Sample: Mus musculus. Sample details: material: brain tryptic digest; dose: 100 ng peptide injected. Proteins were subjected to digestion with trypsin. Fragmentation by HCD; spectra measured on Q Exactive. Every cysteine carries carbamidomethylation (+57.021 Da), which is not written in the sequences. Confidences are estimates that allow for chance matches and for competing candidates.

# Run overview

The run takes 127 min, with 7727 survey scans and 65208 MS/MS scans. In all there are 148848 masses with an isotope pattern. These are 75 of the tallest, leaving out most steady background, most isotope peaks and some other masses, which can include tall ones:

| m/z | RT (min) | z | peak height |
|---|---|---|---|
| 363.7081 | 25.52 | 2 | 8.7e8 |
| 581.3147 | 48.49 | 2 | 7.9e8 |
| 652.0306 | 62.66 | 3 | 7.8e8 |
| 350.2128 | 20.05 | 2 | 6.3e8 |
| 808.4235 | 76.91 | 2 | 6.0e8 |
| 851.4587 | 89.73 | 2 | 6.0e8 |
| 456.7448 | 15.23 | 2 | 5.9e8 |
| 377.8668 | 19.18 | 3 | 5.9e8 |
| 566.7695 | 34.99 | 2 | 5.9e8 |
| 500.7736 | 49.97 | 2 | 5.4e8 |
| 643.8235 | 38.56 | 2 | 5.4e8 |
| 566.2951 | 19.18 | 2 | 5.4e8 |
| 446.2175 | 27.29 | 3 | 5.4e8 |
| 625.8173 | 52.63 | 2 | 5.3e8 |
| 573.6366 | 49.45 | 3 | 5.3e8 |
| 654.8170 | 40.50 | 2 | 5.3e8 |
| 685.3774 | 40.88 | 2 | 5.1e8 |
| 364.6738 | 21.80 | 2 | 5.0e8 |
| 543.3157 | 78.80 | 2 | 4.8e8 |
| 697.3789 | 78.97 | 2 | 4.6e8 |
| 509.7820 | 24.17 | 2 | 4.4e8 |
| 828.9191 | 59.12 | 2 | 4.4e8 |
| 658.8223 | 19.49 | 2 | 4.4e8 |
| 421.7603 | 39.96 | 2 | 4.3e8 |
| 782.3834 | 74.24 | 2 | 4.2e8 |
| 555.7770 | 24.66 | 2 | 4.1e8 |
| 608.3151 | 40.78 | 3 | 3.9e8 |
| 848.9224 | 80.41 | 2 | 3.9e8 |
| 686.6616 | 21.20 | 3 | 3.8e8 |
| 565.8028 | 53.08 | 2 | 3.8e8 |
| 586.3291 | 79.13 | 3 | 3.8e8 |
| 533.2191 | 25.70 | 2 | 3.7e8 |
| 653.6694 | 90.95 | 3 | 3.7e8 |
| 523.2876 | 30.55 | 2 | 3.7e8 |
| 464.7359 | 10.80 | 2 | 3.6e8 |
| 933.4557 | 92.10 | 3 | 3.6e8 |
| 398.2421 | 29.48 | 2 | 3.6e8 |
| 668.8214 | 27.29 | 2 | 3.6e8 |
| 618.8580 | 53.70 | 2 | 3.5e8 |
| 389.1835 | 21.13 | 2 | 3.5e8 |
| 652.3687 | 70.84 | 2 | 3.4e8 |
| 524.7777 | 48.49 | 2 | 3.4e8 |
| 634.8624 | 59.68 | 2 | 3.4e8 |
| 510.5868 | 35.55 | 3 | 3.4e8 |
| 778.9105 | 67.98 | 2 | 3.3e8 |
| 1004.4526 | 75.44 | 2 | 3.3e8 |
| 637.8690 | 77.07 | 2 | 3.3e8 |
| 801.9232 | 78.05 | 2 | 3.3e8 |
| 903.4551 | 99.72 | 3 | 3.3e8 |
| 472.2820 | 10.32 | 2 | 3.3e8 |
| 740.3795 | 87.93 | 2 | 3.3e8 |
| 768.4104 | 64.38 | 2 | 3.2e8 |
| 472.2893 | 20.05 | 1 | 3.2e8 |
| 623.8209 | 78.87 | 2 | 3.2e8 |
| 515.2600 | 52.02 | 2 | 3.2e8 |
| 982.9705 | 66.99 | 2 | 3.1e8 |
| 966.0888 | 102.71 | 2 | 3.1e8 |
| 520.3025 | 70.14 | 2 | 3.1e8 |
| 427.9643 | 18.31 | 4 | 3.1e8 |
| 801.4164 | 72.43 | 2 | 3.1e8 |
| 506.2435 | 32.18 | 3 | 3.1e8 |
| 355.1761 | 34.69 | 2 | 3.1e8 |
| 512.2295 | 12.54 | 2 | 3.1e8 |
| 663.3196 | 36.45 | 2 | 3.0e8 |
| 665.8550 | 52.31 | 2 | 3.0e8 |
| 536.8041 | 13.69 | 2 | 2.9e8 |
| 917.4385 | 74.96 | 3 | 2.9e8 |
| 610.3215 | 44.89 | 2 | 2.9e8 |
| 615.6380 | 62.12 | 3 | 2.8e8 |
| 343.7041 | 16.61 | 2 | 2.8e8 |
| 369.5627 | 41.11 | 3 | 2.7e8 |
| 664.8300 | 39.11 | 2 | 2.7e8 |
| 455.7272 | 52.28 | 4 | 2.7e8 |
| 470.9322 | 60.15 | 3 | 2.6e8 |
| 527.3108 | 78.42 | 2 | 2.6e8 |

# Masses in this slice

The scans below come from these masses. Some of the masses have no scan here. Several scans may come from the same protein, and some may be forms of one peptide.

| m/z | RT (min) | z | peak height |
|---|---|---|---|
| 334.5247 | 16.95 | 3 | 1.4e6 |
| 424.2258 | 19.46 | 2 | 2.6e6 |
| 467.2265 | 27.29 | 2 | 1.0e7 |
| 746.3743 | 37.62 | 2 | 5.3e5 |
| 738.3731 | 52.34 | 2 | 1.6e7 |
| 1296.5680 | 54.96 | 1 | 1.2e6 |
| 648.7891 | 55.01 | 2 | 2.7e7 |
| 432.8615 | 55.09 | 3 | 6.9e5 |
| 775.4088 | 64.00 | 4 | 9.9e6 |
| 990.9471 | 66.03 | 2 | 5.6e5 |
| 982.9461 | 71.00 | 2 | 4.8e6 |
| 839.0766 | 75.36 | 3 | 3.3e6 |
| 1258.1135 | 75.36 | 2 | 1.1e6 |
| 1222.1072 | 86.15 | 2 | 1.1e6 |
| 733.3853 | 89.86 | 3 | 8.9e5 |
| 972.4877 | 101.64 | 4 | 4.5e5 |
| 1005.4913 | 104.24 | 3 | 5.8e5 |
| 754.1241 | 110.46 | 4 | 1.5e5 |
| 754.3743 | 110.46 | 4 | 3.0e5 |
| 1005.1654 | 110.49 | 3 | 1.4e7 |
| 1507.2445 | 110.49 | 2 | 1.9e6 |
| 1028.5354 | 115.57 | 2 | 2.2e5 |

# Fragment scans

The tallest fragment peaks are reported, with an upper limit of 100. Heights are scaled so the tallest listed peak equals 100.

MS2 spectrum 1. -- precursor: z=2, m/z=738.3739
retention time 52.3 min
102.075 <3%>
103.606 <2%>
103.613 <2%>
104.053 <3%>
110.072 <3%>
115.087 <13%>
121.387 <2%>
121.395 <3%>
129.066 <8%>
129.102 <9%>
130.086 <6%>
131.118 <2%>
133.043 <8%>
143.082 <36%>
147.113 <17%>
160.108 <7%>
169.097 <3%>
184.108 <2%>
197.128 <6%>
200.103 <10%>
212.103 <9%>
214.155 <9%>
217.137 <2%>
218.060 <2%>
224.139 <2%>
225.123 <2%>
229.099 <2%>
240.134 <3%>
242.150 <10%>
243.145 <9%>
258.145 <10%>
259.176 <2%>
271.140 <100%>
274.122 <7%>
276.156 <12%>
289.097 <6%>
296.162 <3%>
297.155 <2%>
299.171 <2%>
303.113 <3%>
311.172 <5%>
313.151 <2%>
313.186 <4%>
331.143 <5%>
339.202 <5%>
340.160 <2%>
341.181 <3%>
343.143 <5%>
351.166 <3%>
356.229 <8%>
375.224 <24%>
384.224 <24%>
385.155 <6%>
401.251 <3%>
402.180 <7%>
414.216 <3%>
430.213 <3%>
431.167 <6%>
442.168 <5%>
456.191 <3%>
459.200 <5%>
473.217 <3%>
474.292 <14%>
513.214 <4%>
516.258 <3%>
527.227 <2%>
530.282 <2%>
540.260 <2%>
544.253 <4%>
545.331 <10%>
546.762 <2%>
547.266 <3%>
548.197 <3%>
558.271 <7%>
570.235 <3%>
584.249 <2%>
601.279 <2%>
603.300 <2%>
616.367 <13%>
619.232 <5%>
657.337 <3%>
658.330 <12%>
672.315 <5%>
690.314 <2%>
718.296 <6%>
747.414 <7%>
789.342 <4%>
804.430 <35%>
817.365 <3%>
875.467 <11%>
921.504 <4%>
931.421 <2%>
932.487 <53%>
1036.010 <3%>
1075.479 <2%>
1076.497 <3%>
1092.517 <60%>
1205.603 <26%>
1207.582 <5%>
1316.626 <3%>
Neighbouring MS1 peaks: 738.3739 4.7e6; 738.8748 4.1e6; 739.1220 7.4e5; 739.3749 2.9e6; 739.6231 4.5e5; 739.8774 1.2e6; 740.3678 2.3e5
Fragment matches: y1 = 147.113 | y2 = 276.156 | y3 = 375.224 | y4 = 474.292 | y5 = 545.331 | y6 = 616.367 | y7 = 747.414 | y8 = 804.430 | y9 = 875.467 | y10 = 932.487 | y11 = 1092.517 | y11++ = 546.762 | y12 = 1205.603 | y12++ = 603.300 | b2 = 143.082 | b3 = 271.140 | b4 = 384.224 | b5 = 544.253 | b6 = 601.279 | b7 = 672.315 | b10 = 931.421 | y1-H2O = 129.102 | y1-NH3 = 130.086 | y2-H2O = 258.145 | y13-NH3 = 1316.626 | y13-H2O++ = 658.330 | b5-NH3 = 527.227 | b6-NH3 = 584.249 | a2 = 115.087 | a3 = 243.145 | a4 = 356.229 | a5 = 516.258 | internal GA = 129.066 | internal AQ = 200.103 | internal QL-CO = 214.155 | internal CG = 218.060 | internal QL = 242.150 | internal LC = 274.122 | internal CGA = 289.097 | internal AQL = 313.186 | internal LCG = 331.143 | internal QLC = 402.180 | internal QLCG = 459.200 | internal AQLC = 473.217 | M immonium = 104.053 | C(cam) immonium = 133.043 | y11++ isotope = 547.266
Candidate: AAQLCGAGMAAVVEK (confidence 0.99)

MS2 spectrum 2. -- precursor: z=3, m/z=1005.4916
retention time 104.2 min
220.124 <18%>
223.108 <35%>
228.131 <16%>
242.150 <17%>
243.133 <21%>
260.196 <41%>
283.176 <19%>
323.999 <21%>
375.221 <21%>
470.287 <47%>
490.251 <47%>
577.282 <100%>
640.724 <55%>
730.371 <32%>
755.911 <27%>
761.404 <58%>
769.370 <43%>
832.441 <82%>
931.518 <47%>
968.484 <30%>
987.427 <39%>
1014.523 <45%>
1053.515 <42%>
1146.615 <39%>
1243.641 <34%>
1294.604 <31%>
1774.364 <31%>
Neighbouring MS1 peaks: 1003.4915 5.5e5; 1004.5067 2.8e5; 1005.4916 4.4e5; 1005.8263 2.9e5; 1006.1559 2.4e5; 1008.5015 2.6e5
Fragment matches: y2 = 260.196 | y3 = 375.221 | y4 = 490.251 | y5 = 577.282 | y7 = 761.404 | y8 = 832.441 | y9 = 931.518 | y11 = 1146.615 | y19++ = 1014.523 | b10 = 987.427 | y24-NH3++ = 1243.641 | a2 = 223.108 | internal VAA = 242.150 | internal LE = 243.133
Candidate: SYSSSSGSLMPSLENLDLSQVAAISN[Deamidated]DLK (confidence 0.90)

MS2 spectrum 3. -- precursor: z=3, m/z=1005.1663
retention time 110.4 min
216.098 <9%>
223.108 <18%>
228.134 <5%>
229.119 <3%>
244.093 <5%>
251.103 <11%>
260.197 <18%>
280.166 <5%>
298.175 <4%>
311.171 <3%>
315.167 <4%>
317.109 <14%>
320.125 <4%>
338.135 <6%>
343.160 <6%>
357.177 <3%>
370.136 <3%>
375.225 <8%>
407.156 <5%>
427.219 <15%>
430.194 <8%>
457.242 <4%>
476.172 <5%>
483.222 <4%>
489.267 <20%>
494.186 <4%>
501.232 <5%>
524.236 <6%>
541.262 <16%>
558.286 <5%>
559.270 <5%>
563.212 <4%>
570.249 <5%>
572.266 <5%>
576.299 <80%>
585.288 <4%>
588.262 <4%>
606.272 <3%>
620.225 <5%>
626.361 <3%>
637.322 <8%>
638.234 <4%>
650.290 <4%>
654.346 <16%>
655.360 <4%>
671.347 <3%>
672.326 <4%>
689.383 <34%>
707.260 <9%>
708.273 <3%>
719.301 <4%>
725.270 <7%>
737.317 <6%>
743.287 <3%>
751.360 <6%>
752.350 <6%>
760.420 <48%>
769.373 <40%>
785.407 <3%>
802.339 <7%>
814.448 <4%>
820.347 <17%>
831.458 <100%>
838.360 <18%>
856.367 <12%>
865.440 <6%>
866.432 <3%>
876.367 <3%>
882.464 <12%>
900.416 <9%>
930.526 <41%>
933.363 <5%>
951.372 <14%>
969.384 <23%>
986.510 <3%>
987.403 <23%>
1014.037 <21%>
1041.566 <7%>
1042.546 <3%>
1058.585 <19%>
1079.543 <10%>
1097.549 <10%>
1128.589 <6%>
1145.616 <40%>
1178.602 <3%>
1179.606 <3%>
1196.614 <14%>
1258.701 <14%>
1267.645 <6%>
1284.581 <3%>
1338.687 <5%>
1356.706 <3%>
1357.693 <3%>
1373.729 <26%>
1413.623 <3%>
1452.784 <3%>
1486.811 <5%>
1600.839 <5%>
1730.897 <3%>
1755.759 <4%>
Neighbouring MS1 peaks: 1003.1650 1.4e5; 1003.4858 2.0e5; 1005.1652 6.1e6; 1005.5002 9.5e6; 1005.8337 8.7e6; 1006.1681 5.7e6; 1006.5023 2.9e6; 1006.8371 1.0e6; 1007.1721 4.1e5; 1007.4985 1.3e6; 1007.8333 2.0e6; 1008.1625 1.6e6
Compared with scan 2, this peptide measures about 0.98 Da lighter. Shared peaks include scan 2's y2 and y3. Moved by the same mass: that scan's y4 to 489.267, y5 to 576.299, y7 to 760.420, y8 to 831.458, y9 to 930.526.
Fragment matches: y2 = 260.197 | y3 = 375.225 | y4 = 489.267 | y5 = 576.299 | y6 = 689.383 | y7 = 760.420 | y8 = 831.458 | y9 = 930.526 | y10 = 1058.585 | y11 = 1145.616 | y12 = 1258.701 | y13 = 1373.729 | y14 = 1486.811 | y19++ = 1014.037 | y22++ = 1179.606 | b2 = 251.103 | b3 = 338.135 | b8 = 743.287 | b9 = 856.367 | b10 = 987.403 | b13 = 1284.581 | b14 = 1413.623 | y5-H2O = 558.286 | y5-NH3 = 559.270 | y10-NH3 = 1041.566 | y11-NH3 = 1128.589 | y13-NH3 = 1356.706 | b3-H2O = 320.125 | b4-H2O = 407.156 | b5-H2O = 494.186 | b8-H2O = 725.270 | b9-H2O = 838.360 | a2 = 223.108 | internal SQ = 216.098 | internal NL = 228.134 | internal LD = 229.119 | internal EN = 244.093 | internal PSL-H2O = 280.166 | internal PSL = 298.175 | internal SQV = 315.167 | internal SND = 317.109 | internal NLD = 343.160 | internal LEN = 357.177 | internal PSLE = 427.219 | internal ISND = 430.194 | internal PSLEN = 541.262 | internal PSLENL = 654.346
Candidate: SYSSSSGSLMPSLENLDLSQVAAISNDLK (confidence 0.99)

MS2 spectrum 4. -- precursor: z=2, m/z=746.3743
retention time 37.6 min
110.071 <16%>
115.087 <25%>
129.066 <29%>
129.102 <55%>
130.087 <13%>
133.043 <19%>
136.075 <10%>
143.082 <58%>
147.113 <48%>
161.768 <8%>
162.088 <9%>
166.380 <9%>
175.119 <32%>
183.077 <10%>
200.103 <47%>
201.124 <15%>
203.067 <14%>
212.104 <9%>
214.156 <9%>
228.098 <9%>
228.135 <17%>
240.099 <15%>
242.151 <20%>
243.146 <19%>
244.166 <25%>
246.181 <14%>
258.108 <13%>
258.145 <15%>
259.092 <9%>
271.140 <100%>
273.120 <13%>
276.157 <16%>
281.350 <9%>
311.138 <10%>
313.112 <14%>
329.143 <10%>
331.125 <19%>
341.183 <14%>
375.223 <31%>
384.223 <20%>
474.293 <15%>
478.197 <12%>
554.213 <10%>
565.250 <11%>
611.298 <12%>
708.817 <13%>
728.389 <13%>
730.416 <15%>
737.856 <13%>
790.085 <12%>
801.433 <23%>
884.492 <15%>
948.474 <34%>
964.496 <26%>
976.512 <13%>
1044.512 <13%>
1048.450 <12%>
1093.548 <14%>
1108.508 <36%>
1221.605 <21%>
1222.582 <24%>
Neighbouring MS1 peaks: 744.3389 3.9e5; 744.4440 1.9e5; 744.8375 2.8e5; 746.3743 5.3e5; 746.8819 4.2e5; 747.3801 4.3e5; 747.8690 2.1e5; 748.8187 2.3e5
Relative to scan 1, the neutral mass is about 16.00 Da heavier. Shared peaks include that scan's b2, b3, b4, y1, y2, y3 and y4. Moved by the same mass, divided by the ion's charge: that scan's y10 to 948.474, y11 to 1108.508, y12 to 1221.605, y12++ to 611.298.
Fragment matches: y1 = 147.113 | y2 = 276.157 | y3 = 375.223 | y4 = 474.293 | y10 = 948.474 | y11 = 1108.508 | y12 = 1221.605 | y12++ = 611.298 | b2 = 143.082 | b3 = 271.140 | b4 = 384.223 | y1-H2O = 129.102 | y1-NH3 = 130.087 | y2-H2O = 258.145 | y11-CH4SO = 1044.512 | a2 = 115.087 | a3 = 243.146 | parent-NH3++ = 737.856 | internal AAV = 242.151 | C(cam) immonium = 133.043
Candidate: AAQLCGAGM[Oxidation]AAVVEK (confidence 0.99)

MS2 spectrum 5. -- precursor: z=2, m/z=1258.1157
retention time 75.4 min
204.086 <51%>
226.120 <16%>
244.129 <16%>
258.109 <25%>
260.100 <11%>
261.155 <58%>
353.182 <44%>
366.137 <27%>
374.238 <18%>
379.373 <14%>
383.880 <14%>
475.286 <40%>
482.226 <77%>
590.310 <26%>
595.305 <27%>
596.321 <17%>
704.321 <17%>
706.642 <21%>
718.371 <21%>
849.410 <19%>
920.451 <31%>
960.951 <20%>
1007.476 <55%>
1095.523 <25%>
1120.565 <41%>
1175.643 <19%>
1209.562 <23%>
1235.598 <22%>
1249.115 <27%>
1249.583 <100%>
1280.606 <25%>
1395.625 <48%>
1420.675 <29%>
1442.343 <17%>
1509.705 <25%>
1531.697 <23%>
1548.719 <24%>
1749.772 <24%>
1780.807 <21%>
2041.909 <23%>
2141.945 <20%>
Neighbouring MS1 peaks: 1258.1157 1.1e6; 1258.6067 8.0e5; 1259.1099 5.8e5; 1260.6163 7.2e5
Fragment matches: y2 = 261.155 | y3 = 374.238 | y4 = 475.286 | y5 = 590.310 | y6 = 718.371 | y7 = 849.410 | y8 = 920.451 | y9 = 1007.476 | y10 = 1120.565 | y11 = 1235.598 | y13 = 1420.675 | y14 = 1548.719 | y17++ = 960.951 | b3 = 353.182 | b4 = 482.226 | b5 = 595.305 | b9 = 1095.523 | b10 = 1209.562 | b11 = 1280.606 | b12 = 1395.625 | b19 = 2141.945 | y2-NH3 = 244.129 | y14-NH3 = 1531.697 | b16-NH3 = 1780.807 | parent-H2O++ = 1249.115 | parent-NH3++ = 1249.583 | internal QE = 258.109
Candidate: [Gln->pyro-Glu]-QLQELEDKQNADISAMQDTINK (confidence 0.99)

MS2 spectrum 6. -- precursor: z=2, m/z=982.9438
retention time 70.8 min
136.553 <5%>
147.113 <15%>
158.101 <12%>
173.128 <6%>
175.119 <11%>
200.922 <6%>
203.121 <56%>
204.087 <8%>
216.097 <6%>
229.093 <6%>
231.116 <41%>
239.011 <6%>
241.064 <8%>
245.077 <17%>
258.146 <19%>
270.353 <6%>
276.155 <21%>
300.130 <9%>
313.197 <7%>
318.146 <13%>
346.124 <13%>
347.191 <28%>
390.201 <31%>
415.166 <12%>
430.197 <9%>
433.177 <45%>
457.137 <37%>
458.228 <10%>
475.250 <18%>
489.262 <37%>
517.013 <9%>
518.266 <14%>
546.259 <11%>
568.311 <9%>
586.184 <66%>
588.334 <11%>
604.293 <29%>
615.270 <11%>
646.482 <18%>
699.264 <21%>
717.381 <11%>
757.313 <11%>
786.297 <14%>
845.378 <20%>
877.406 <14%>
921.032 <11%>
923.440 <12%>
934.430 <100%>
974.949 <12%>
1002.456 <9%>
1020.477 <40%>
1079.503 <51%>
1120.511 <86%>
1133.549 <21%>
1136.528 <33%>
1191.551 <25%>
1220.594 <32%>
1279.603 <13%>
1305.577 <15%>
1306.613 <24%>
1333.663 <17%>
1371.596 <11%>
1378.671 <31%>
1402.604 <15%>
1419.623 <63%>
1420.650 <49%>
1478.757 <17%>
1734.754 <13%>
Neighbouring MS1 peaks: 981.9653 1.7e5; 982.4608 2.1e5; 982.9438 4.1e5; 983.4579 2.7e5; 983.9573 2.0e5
Fragment matches: y1 = 147.113 | y2 = 276.155 | y3 = 347.191 | y4 = 475.250 | y5 = 604.293 | y6 = 717.381 | y7 = 877.406 | y8 = 934.430 | y9 = 1120.511 | y10 = 1191.551 | y11 = 1305.577 | y12 = 1419.623 | y15 = 1734.754 | b2 = 231.116 | b3 = 318.146 | b4 = 433.177 | b5 = 546.259 | b8 = 845.378 | y2-H2O = 258.146 | y4-NH3 = 458.228 | y12-NH3 = 1402.604 | b4-H2O = 415.166 | b7-NH3 = 757.313 | a2 = 203.121 | a5 = 518.266 | internal NN = 229.093 | internal NNA = 300.130
Candidate: MVSDINNAWGCLEQAEK (confidence 0.99)

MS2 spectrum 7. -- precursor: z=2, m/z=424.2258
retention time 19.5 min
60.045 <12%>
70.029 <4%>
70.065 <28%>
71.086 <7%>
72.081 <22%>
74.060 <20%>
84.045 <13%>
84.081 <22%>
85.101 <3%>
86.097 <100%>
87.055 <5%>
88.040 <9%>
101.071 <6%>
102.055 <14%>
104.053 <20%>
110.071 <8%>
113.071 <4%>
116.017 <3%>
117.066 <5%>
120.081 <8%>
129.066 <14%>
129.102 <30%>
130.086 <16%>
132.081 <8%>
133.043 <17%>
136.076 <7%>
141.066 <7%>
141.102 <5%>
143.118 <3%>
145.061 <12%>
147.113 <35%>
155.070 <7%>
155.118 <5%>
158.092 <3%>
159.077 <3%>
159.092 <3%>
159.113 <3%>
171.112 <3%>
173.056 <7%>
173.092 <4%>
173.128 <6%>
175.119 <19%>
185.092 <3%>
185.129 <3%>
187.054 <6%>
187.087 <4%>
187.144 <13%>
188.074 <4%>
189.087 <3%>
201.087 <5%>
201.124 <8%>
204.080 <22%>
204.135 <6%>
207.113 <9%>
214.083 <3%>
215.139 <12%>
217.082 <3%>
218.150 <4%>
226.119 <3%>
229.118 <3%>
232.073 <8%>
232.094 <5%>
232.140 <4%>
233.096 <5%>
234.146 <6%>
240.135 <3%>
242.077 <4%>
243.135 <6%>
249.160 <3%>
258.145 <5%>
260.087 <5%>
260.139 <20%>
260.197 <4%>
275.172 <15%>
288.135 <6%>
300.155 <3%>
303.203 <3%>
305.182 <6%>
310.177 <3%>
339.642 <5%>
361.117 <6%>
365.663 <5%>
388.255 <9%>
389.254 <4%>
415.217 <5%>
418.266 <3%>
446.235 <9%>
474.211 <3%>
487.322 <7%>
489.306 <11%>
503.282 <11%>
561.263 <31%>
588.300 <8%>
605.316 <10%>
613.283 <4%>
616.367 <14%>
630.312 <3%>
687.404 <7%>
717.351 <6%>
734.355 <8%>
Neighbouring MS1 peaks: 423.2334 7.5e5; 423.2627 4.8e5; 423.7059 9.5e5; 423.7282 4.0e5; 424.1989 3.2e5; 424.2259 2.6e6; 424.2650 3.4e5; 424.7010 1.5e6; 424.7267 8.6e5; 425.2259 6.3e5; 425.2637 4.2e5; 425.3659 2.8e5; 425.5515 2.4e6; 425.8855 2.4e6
Fragment matches: y1 = 147.113 | y2 = 218.150 | y3 = 275.172 | y4 = 388.255 | y5 = 487.322 | y6 = 616.367 | y7 = 687.404 | b2 = 232.073 | b3 = 361.117 | y1-H2O = 129.102 | y1-NH3 = 130.086 | y2-NH3 = 201.124 | y3-NH3 = 258.145 | a1 = 133.043 | a2 = 204.080 | parent-H2O++ = 415.217 | internal AEV = 300.155 | V immonium = 72.081 | E-H2O immonium = 84.045 | K-NH3 immonium = 84.081 | L/I immonium = 86.097 | E immonium = 102.055
Candidate: CAEVIGAK (confidence 0.99)

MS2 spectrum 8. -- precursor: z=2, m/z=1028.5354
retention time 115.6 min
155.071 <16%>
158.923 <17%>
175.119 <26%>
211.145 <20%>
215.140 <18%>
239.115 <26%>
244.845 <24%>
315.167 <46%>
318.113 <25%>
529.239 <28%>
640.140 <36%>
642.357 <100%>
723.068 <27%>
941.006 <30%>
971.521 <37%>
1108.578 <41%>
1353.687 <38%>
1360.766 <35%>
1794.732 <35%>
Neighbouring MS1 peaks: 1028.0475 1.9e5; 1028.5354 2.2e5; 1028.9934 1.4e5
Fragment matches: y1 = 175.119 | y6 = 642.357 | y9 = 971.521 | y10 = 1108.578 | b3 = 315.167 | internal PL = 211.145 | internal TL = 215.140 | internal HT = 239.115
Candidate: NSIFQLMIHTLDPLAEGR with an M+1 precursor (confidence 0.50); or NSIFQ[Deamidated]LMIHTLDPLAEGR (confidence 0.35)
Deamidation and a 13C precursor both add about 1 Da.

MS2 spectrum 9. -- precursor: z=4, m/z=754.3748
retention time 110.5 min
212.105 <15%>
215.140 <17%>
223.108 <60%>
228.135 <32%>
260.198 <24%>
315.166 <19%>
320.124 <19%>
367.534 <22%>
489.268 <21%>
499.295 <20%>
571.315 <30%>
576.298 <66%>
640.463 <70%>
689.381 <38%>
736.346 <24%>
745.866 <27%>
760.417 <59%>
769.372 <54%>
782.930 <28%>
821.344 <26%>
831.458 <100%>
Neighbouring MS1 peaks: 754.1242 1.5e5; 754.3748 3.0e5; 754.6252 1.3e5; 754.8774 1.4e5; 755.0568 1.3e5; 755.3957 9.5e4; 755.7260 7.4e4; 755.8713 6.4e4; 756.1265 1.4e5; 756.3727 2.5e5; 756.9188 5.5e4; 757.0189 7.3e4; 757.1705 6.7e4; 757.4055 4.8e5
Fragment matches: y2 = 260.198 | y4 = 489.268 | y5 = 576.298 | y6 = 689.381 | y7 = 760.417 | y8 = 831.458 | b3-H2O = 320.124 | a2 = 223.108 | internal NL = 228.135 | internal SQV = 315.166
Candidate: SYSSSSGSLMPSLENLDLSQVAAISNDLK with an M+1 precursor (confidence 0.45); or SYSSSSGSLMPSLEN[Deamidated]LDLSQVAAISNDLK (confidence 0.10)
Deamidation and a 13C precursor both add about 1 Da.

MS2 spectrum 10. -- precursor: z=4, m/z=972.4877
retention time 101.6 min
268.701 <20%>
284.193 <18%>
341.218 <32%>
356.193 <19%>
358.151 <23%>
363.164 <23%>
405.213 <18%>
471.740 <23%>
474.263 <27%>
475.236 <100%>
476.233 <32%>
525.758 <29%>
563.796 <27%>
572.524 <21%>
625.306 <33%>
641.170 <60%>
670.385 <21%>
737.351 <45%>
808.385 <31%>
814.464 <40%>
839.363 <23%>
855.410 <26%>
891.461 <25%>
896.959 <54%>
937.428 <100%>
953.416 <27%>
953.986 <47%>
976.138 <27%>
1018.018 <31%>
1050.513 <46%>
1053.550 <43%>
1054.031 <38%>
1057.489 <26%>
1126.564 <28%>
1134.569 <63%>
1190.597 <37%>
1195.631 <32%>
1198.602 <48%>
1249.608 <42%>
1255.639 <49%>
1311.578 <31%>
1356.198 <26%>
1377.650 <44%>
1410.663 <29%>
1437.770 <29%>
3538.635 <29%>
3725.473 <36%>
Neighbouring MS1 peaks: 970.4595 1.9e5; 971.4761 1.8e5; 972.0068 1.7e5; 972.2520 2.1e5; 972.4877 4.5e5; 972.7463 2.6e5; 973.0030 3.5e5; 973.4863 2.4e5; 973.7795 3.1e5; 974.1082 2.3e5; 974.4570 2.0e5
Fragment matches: y8 = 814.464 | y17++ = 896.959 | y19++ = 1018.018 | y20++ = 1053.550 | y23++ = 1255.639 | b6 = 737.351 | b7 = 808.385 | b8 = 937.428 | b9 = 1050.513 | b9++ = 525.758 | b11 = 1249.608 | b11++ = 625.306 | b12 = 1377.650 | y21-NH3++ = 1126.564 | y22-NH3++ = 1190.597 | internal IQY = 405.213
Candidate: VHEEEIAELQAQIQYAQ[Deamidated]ISVEM[Oxidation]DVSSKPDLSAALK (confidence 0.40); or VHEEEIAELQAQIQYAQISVEM[Oxidation]DVSSKPDLSAALK with an M+1 precursor (confidence 0.20); or VHEEEIAELQAQIQ[Deamidated]YAQISVEM[Oxidation]DVSSKPDLSAALK (confidence 0.05)

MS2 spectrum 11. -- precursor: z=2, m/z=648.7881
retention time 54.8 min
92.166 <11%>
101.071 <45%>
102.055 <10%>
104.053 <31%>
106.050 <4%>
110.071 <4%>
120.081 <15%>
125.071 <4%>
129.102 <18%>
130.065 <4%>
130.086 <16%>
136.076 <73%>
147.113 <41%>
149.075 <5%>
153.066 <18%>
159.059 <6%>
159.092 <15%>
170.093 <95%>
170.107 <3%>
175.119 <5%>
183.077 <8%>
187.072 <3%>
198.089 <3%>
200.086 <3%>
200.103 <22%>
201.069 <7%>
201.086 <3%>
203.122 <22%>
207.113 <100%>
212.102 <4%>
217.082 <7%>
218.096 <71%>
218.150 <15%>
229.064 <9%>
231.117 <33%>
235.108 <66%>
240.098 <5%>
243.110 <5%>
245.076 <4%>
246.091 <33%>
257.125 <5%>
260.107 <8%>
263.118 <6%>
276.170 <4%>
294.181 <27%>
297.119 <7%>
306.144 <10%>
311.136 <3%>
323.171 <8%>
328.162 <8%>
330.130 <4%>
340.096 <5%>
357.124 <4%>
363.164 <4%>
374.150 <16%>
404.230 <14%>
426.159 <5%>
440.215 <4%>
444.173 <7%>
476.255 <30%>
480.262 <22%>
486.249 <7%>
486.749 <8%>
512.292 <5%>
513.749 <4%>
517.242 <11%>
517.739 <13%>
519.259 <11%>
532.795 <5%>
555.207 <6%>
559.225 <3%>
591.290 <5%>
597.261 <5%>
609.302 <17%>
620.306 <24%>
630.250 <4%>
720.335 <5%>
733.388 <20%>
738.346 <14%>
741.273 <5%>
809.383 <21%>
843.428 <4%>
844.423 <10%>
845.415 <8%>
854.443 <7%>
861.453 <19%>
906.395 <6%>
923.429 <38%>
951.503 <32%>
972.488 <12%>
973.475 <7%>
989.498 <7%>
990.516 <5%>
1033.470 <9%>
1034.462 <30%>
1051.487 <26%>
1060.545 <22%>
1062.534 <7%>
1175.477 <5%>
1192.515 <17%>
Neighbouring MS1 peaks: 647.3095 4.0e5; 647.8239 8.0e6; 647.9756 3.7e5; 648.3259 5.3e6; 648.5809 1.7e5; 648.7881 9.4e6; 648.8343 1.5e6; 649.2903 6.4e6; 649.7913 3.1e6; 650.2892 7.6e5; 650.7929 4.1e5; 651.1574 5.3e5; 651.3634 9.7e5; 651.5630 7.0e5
Fragment matches: y1 = 147.113 | y2 = 294.181 | y3 = 480.262 | y4 = 609.302 | y5 = 738.346 | y6 = 809.383 | y7 = 923.429 | y8 = 1051.487 | b2 = 246.091 | b3 = 374.150 | b5 = 559.225 | y1-H2O = 129.102 | y1-NH3 = 130.086 | y2-H2O = 276.170 | y4-H2O = 591.290 | y5-H2O = 720.335 | y7-NH3 = 906.395 | y8-H2O = 1033.470 | y8-NH3 = 1034.462 | y8-H2O++ = 517.242 | b2-NH3 = 229.064 | b3-NH3 = 357.124 | a2 = 218.096 | internal AEE = 330.130 | internal NAEE = 444.173 | Q immonium = 101.071 | E immonium = 102.055 | M immonium = 104.053 | F immonium = 120.081 | W immonium = 159.092 | y8-H2O++ isotope = 517.739
Candidate: NMQNAEEWFK (confidence 0.99)
Further peaks fit a co-eluting peptide: AYAQQLTDWAK, charge 2, m/z 647.83; its peaks: y2 = 218.150 | b2 = 235.108 | b3 = 306.144 | y3 = 404.230 | y4 = 519.259 | y5 = 620.306 | y6 = 733.388 | y9 = 1060.545

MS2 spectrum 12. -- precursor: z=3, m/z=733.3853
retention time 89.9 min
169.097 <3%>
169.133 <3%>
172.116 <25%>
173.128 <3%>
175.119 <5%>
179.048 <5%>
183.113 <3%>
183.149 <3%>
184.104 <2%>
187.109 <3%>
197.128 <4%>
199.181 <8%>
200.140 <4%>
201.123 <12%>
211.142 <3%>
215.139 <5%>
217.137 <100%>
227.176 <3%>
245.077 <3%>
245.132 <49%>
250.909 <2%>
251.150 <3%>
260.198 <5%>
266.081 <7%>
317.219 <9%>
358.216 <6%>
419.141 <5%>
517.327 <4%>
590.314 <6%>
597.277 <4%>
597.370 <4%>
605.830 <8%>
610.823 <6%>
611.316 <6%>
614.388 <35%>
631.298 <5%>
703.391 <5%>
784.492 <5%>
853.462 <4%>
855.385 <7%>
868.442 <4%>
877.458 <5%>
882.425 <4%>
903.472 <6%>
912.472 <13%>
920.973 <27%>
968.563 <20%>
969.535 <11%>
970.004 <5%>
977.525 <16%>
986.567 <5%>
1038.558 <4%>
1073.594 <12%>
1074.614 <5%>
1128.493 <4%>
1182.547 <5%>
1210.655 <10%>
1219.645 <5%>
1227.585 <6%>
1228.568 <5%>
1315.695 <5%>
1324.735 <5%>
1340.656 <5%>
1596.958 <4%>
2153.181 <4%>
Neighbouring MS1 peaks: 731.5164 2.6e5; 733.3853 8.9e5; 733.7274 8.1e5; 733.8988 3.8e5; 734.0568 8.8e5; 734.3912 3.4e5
Fragment matches: y2 = 260.198 | y3 = 317.219 | y5 = 517.327 | y6 = 614.388 | y8 = 784.492 | y9 = 986.567 | y10 = 1073.594 | y11 = 1210.655 | y11++ = 605.830 | y16++ = 877.458 | y17++ = 920.973 | y18++ = 977.525 | b2 = 245.132 | b3 = 358.216 | y6-NH3 = 597.370 | y9-H2O = 968.563 | y9-NH3 = 969.535 | y13-NH3++ = 703.391 | y16-H2O++ = 868.442 | y17-NH3++ = 912.472 | a2 = 217.137 | internal VP-CO = 169.133 | internal IS-CO = 173.128 | internal IS-H2O = 183.113 | internal VP = 197.128 | internal LI-CO = 199.181 | internal IS = 201.123 | internal LI = 227.176 | internal ED = 245.077 | internal LH = 251.150 | internal SSED = 419.141
Candidate: MLISSEDVLHSW[Oxidation]AVPSLGLK (confidence 0.75)

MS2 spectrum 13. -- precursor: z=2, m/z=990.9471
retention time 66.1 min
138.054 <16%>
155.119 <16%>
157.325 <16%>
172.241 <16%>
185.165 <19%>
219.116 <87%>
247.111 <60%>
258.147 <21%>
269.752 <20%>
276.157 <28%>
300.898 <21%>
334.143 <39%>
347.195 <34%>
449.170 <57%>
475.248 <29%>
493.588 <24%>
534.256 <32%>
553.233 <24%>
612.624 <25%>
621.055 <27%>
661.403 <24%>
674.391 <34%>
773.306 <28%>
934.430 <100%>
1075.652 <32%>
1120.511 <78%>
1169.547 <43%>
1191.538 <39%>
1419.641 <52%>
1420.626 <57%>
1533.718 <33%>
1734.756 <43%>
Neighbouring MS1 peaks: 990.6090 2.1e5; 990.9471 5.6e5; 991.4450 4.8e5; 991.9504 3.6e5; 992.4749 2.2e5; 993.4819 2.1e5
Against scan 6, this peptide measures about 16.01 Da heavier. Recurring here: that scan's y2, y3, y4, y8, y9, y10, y12 and y15. Shifted by that mass: that scan's b3 to 334.143.
Fragment matches: y2 = 276.157 | y3 = 347.195 | y4 = 475.248 | y8 = 934.430 | y9 = 1120.511 | y10 = 1191.538 | y12 = 1419.641 | y15 = 1734.756 | b2 = 247.111 | b3 = 334.143 | b4 = 449.170 | y2-H2O = 258.147 | b7-NH3 = 773.306 | a2 = 219.116
Candidate: M[Oxidation]VSDINNAWGCLEQAEK (confidence 0.99)

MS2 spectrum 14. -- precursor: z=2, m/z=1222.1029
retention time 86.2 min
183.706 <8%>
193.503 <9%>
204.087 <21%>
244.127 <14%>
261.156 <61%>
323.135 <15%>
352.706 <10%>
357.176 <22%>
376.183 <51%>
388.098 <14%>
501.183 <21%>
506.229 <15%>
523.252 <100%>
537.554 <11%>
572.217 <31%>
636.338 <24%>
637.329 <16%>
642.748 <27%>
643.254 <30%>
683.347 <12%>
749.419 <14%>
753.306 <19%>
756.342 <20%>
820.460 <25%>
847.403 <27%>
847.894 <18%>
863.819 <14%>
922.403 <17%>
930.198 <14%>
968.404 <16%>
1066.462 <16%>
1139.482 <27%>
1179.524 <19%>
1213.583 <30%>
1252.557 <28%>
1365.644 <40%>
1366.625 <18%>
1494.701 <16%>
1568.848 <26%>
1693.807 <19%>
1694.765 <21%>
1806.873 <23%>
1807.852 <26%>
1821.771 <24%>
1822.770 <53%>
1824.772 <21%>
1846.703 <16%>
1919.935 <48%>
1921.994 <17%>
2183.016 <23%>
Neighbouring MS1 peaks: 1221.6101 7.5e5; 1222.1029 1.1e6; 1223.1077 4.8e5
Fragment matches: y2 = 261.156 | y3 = 376.183 | y4 = 523.252 | y5 = 636.338 | y6 = 749.419 | y7 = 820.460 | y13 = 1568.848 | b3 = 357.176 | b9 = 1139.482 | b10 = 1252.557 | b11 = 1365.644 | b14 = 1693.807 | b14++ = 847.403 | b15 = 1806.873 | b16 = 1919.935 | y2-NH3 = 244.127 | y4-NH3 = 506.229
Candidate: IDQLECDHQLIQEALIFDNK with an M+1 precursor (confidence 0.80); or IDQLECDHQLIQ[Deamidated]EALIFDNK (confidence 0.10)
Deamidation and a 13C precursor both add about 1 Da.

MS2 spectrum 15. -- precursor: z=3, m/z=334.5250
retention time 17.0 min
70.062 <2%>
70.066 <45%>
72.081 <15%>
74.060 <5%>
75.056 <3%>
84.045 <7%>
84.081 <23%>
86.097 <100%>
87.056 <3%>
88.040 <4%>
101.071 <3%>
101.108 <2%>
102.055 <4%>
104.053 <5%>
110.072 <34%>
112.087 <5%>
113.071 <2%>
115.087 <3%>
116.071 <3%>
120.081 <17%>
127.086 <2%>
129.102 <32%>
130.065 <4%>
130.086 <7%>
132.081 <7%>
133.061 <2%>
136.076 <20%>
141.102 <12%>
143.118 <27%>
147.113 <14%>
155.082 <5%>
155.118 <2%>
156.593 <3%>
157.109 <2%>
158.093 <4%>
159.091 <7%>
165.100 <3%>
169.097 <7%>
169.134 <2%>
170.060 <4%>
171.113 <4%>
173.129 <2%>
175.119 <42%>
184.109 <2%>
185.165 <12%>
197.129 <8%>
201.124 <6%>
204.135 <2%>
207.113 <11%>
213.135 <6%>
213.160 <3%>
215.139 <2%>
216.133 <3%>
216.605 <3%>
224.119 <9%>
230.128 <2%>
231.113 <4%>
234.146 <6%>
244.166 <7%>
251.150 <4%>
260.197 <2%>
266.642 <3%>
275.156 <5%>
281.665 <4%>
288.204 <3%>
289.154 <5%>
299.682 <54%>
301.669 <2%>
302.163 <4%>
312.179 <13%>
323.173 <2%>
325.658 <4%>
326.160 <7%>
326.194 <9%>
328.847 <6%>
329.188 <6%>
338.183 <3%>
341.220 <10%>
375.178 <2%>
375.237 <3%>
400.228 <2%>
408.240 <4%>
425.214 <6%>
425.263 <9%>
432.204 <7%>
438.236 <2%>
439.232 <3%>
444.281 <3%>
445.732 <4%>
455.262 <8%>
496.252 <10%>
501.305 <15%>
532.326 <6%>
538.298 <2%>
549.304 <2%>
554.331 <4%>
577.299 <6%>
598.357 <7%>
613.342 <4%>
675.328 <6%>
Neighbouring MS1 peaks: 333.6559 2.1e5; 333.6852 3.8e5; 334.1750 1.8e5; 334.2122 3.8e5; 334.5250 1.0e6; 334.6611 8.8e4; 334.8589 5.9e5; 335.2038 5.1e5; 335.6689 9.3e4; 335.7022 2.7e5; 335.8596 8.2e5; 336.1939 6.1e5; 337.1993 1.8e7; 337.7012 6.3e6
Fragment matches: y1 = 175.119 | y2 = 312.179 | y2++ = 156.593 | y3 = 425.263 | y3++ = 213.135 | y4++ = 281.665 | y6++ = 408.240 | b4 = 577.299 | b4++ = 289.154 | y1-H2O = 157.109 | y1-NH3 = 158.093 | b2-NH3 = 326.160 | a4 = 549.304 | parent-NH3+++ = 328.847 | P immonium = 70.066 | L/I immonium = 86.097 | H immonium = 110.072 | R-NH3 immonium = 112.087 | W immonium = 159.091
Candidate: WRPHLHR (confidence 0.99)

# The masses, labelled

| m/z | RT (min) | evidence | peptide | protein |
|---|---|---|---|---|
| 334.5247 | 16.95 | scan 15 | WRPHLHR | Gpr158 |
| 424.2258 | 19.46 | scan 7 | CAEVIGAK | Iars2 |
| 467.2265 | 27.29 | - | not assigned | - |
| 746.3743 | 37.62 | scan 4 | AAQLCGAGM[Oxidation]AAVVEK | Hk1 |
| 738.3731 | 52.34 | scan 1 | AAQLCGAGMAAVVEK | Hk1 |
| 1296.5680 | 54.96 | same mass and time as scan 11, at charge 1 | NMQNAEEWFK | Nefl |
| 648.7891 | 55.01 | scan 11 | NMQNAEEWFK | Nefl |
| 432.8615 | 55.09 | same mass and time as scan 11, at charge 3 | NMQNAEEWFK | Nefl |
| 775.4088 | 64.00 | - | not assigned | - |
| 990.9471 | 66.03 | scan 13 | M[Oxidation]VSDINNAWGCLEQAEK | Actn1 |
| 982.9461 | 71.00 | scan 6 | MVSDINNAWGCLEQAEK | Actn1 |
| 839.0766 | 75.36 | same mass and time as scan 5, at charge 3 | [Gln->pyro-Glu]-QLQELEDKQNADISAMQDTINK | Nefl |
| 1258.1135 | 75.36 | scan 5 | [Gln->pyro-Glu]-QLQELEDKQNADISAMQDTINK | Nefl |
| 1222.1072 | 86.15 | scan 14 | IDQLECDHQLIQEALIFDNK with an M+1 precursor (uncertain) | Actn1 |
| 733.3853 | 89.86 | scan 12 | MLISSEDVLHSW[Oxidation]AVPSLGLK (uncertain) | Mtco2, if the peptide is right |
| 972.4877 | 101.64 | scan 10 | VHEEEIAELQAQIQYAQ[Deamidated]ISVEM[Oxidation]DVSSKPDLSAALK (only a guess) | Nefl, if the peptide is right |
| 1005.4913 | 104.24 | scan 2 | SYSSSSGSLMPSLENLDLSQVAAISN[Deamidated]DLK | Nefl |
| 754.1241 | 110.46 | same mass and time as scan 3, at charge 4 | SYSSSSGSLMPSLENLDLSQVAAISNDLK | Nefl |
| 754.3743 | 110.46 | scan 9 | SYSSSSGSLMPSLENLDLSQVAAISNDLK with an M+1 precursor (only a guess) | Nefl, if the peptide is right |
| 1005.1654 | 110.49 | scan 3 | SYSSSSGSLMPSLENLDLSQVAAISNDLK | Nefl |
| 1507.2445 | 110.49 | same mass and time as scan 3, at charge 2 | SYSSSSGSLMPSLENLDLSQVAAISNDLK | Nefl |
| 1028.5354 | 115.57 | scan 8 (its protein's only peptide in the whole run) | NSIFQLMIHTLDPLAEGR with an M+1 precursor (uncertain) | Slc24a2 (or a close relative) (rests on one peptide) |

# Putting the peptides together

- Scans 2, 3, 5 and 11: 3 peptides of Neurofilament light polypeptide (Nefl, P08551). These scans cover residues 56-84, 273-282 and 333-354 of its 543 residues. Scans 9 and 10 may belong here too.
- Scans 6, 13 and 14: 2 peptides of Alpha-actinin-1 (Actn1, Q7TPR4). These scans cover residues 360-376 and 685-704 of its 892 residues.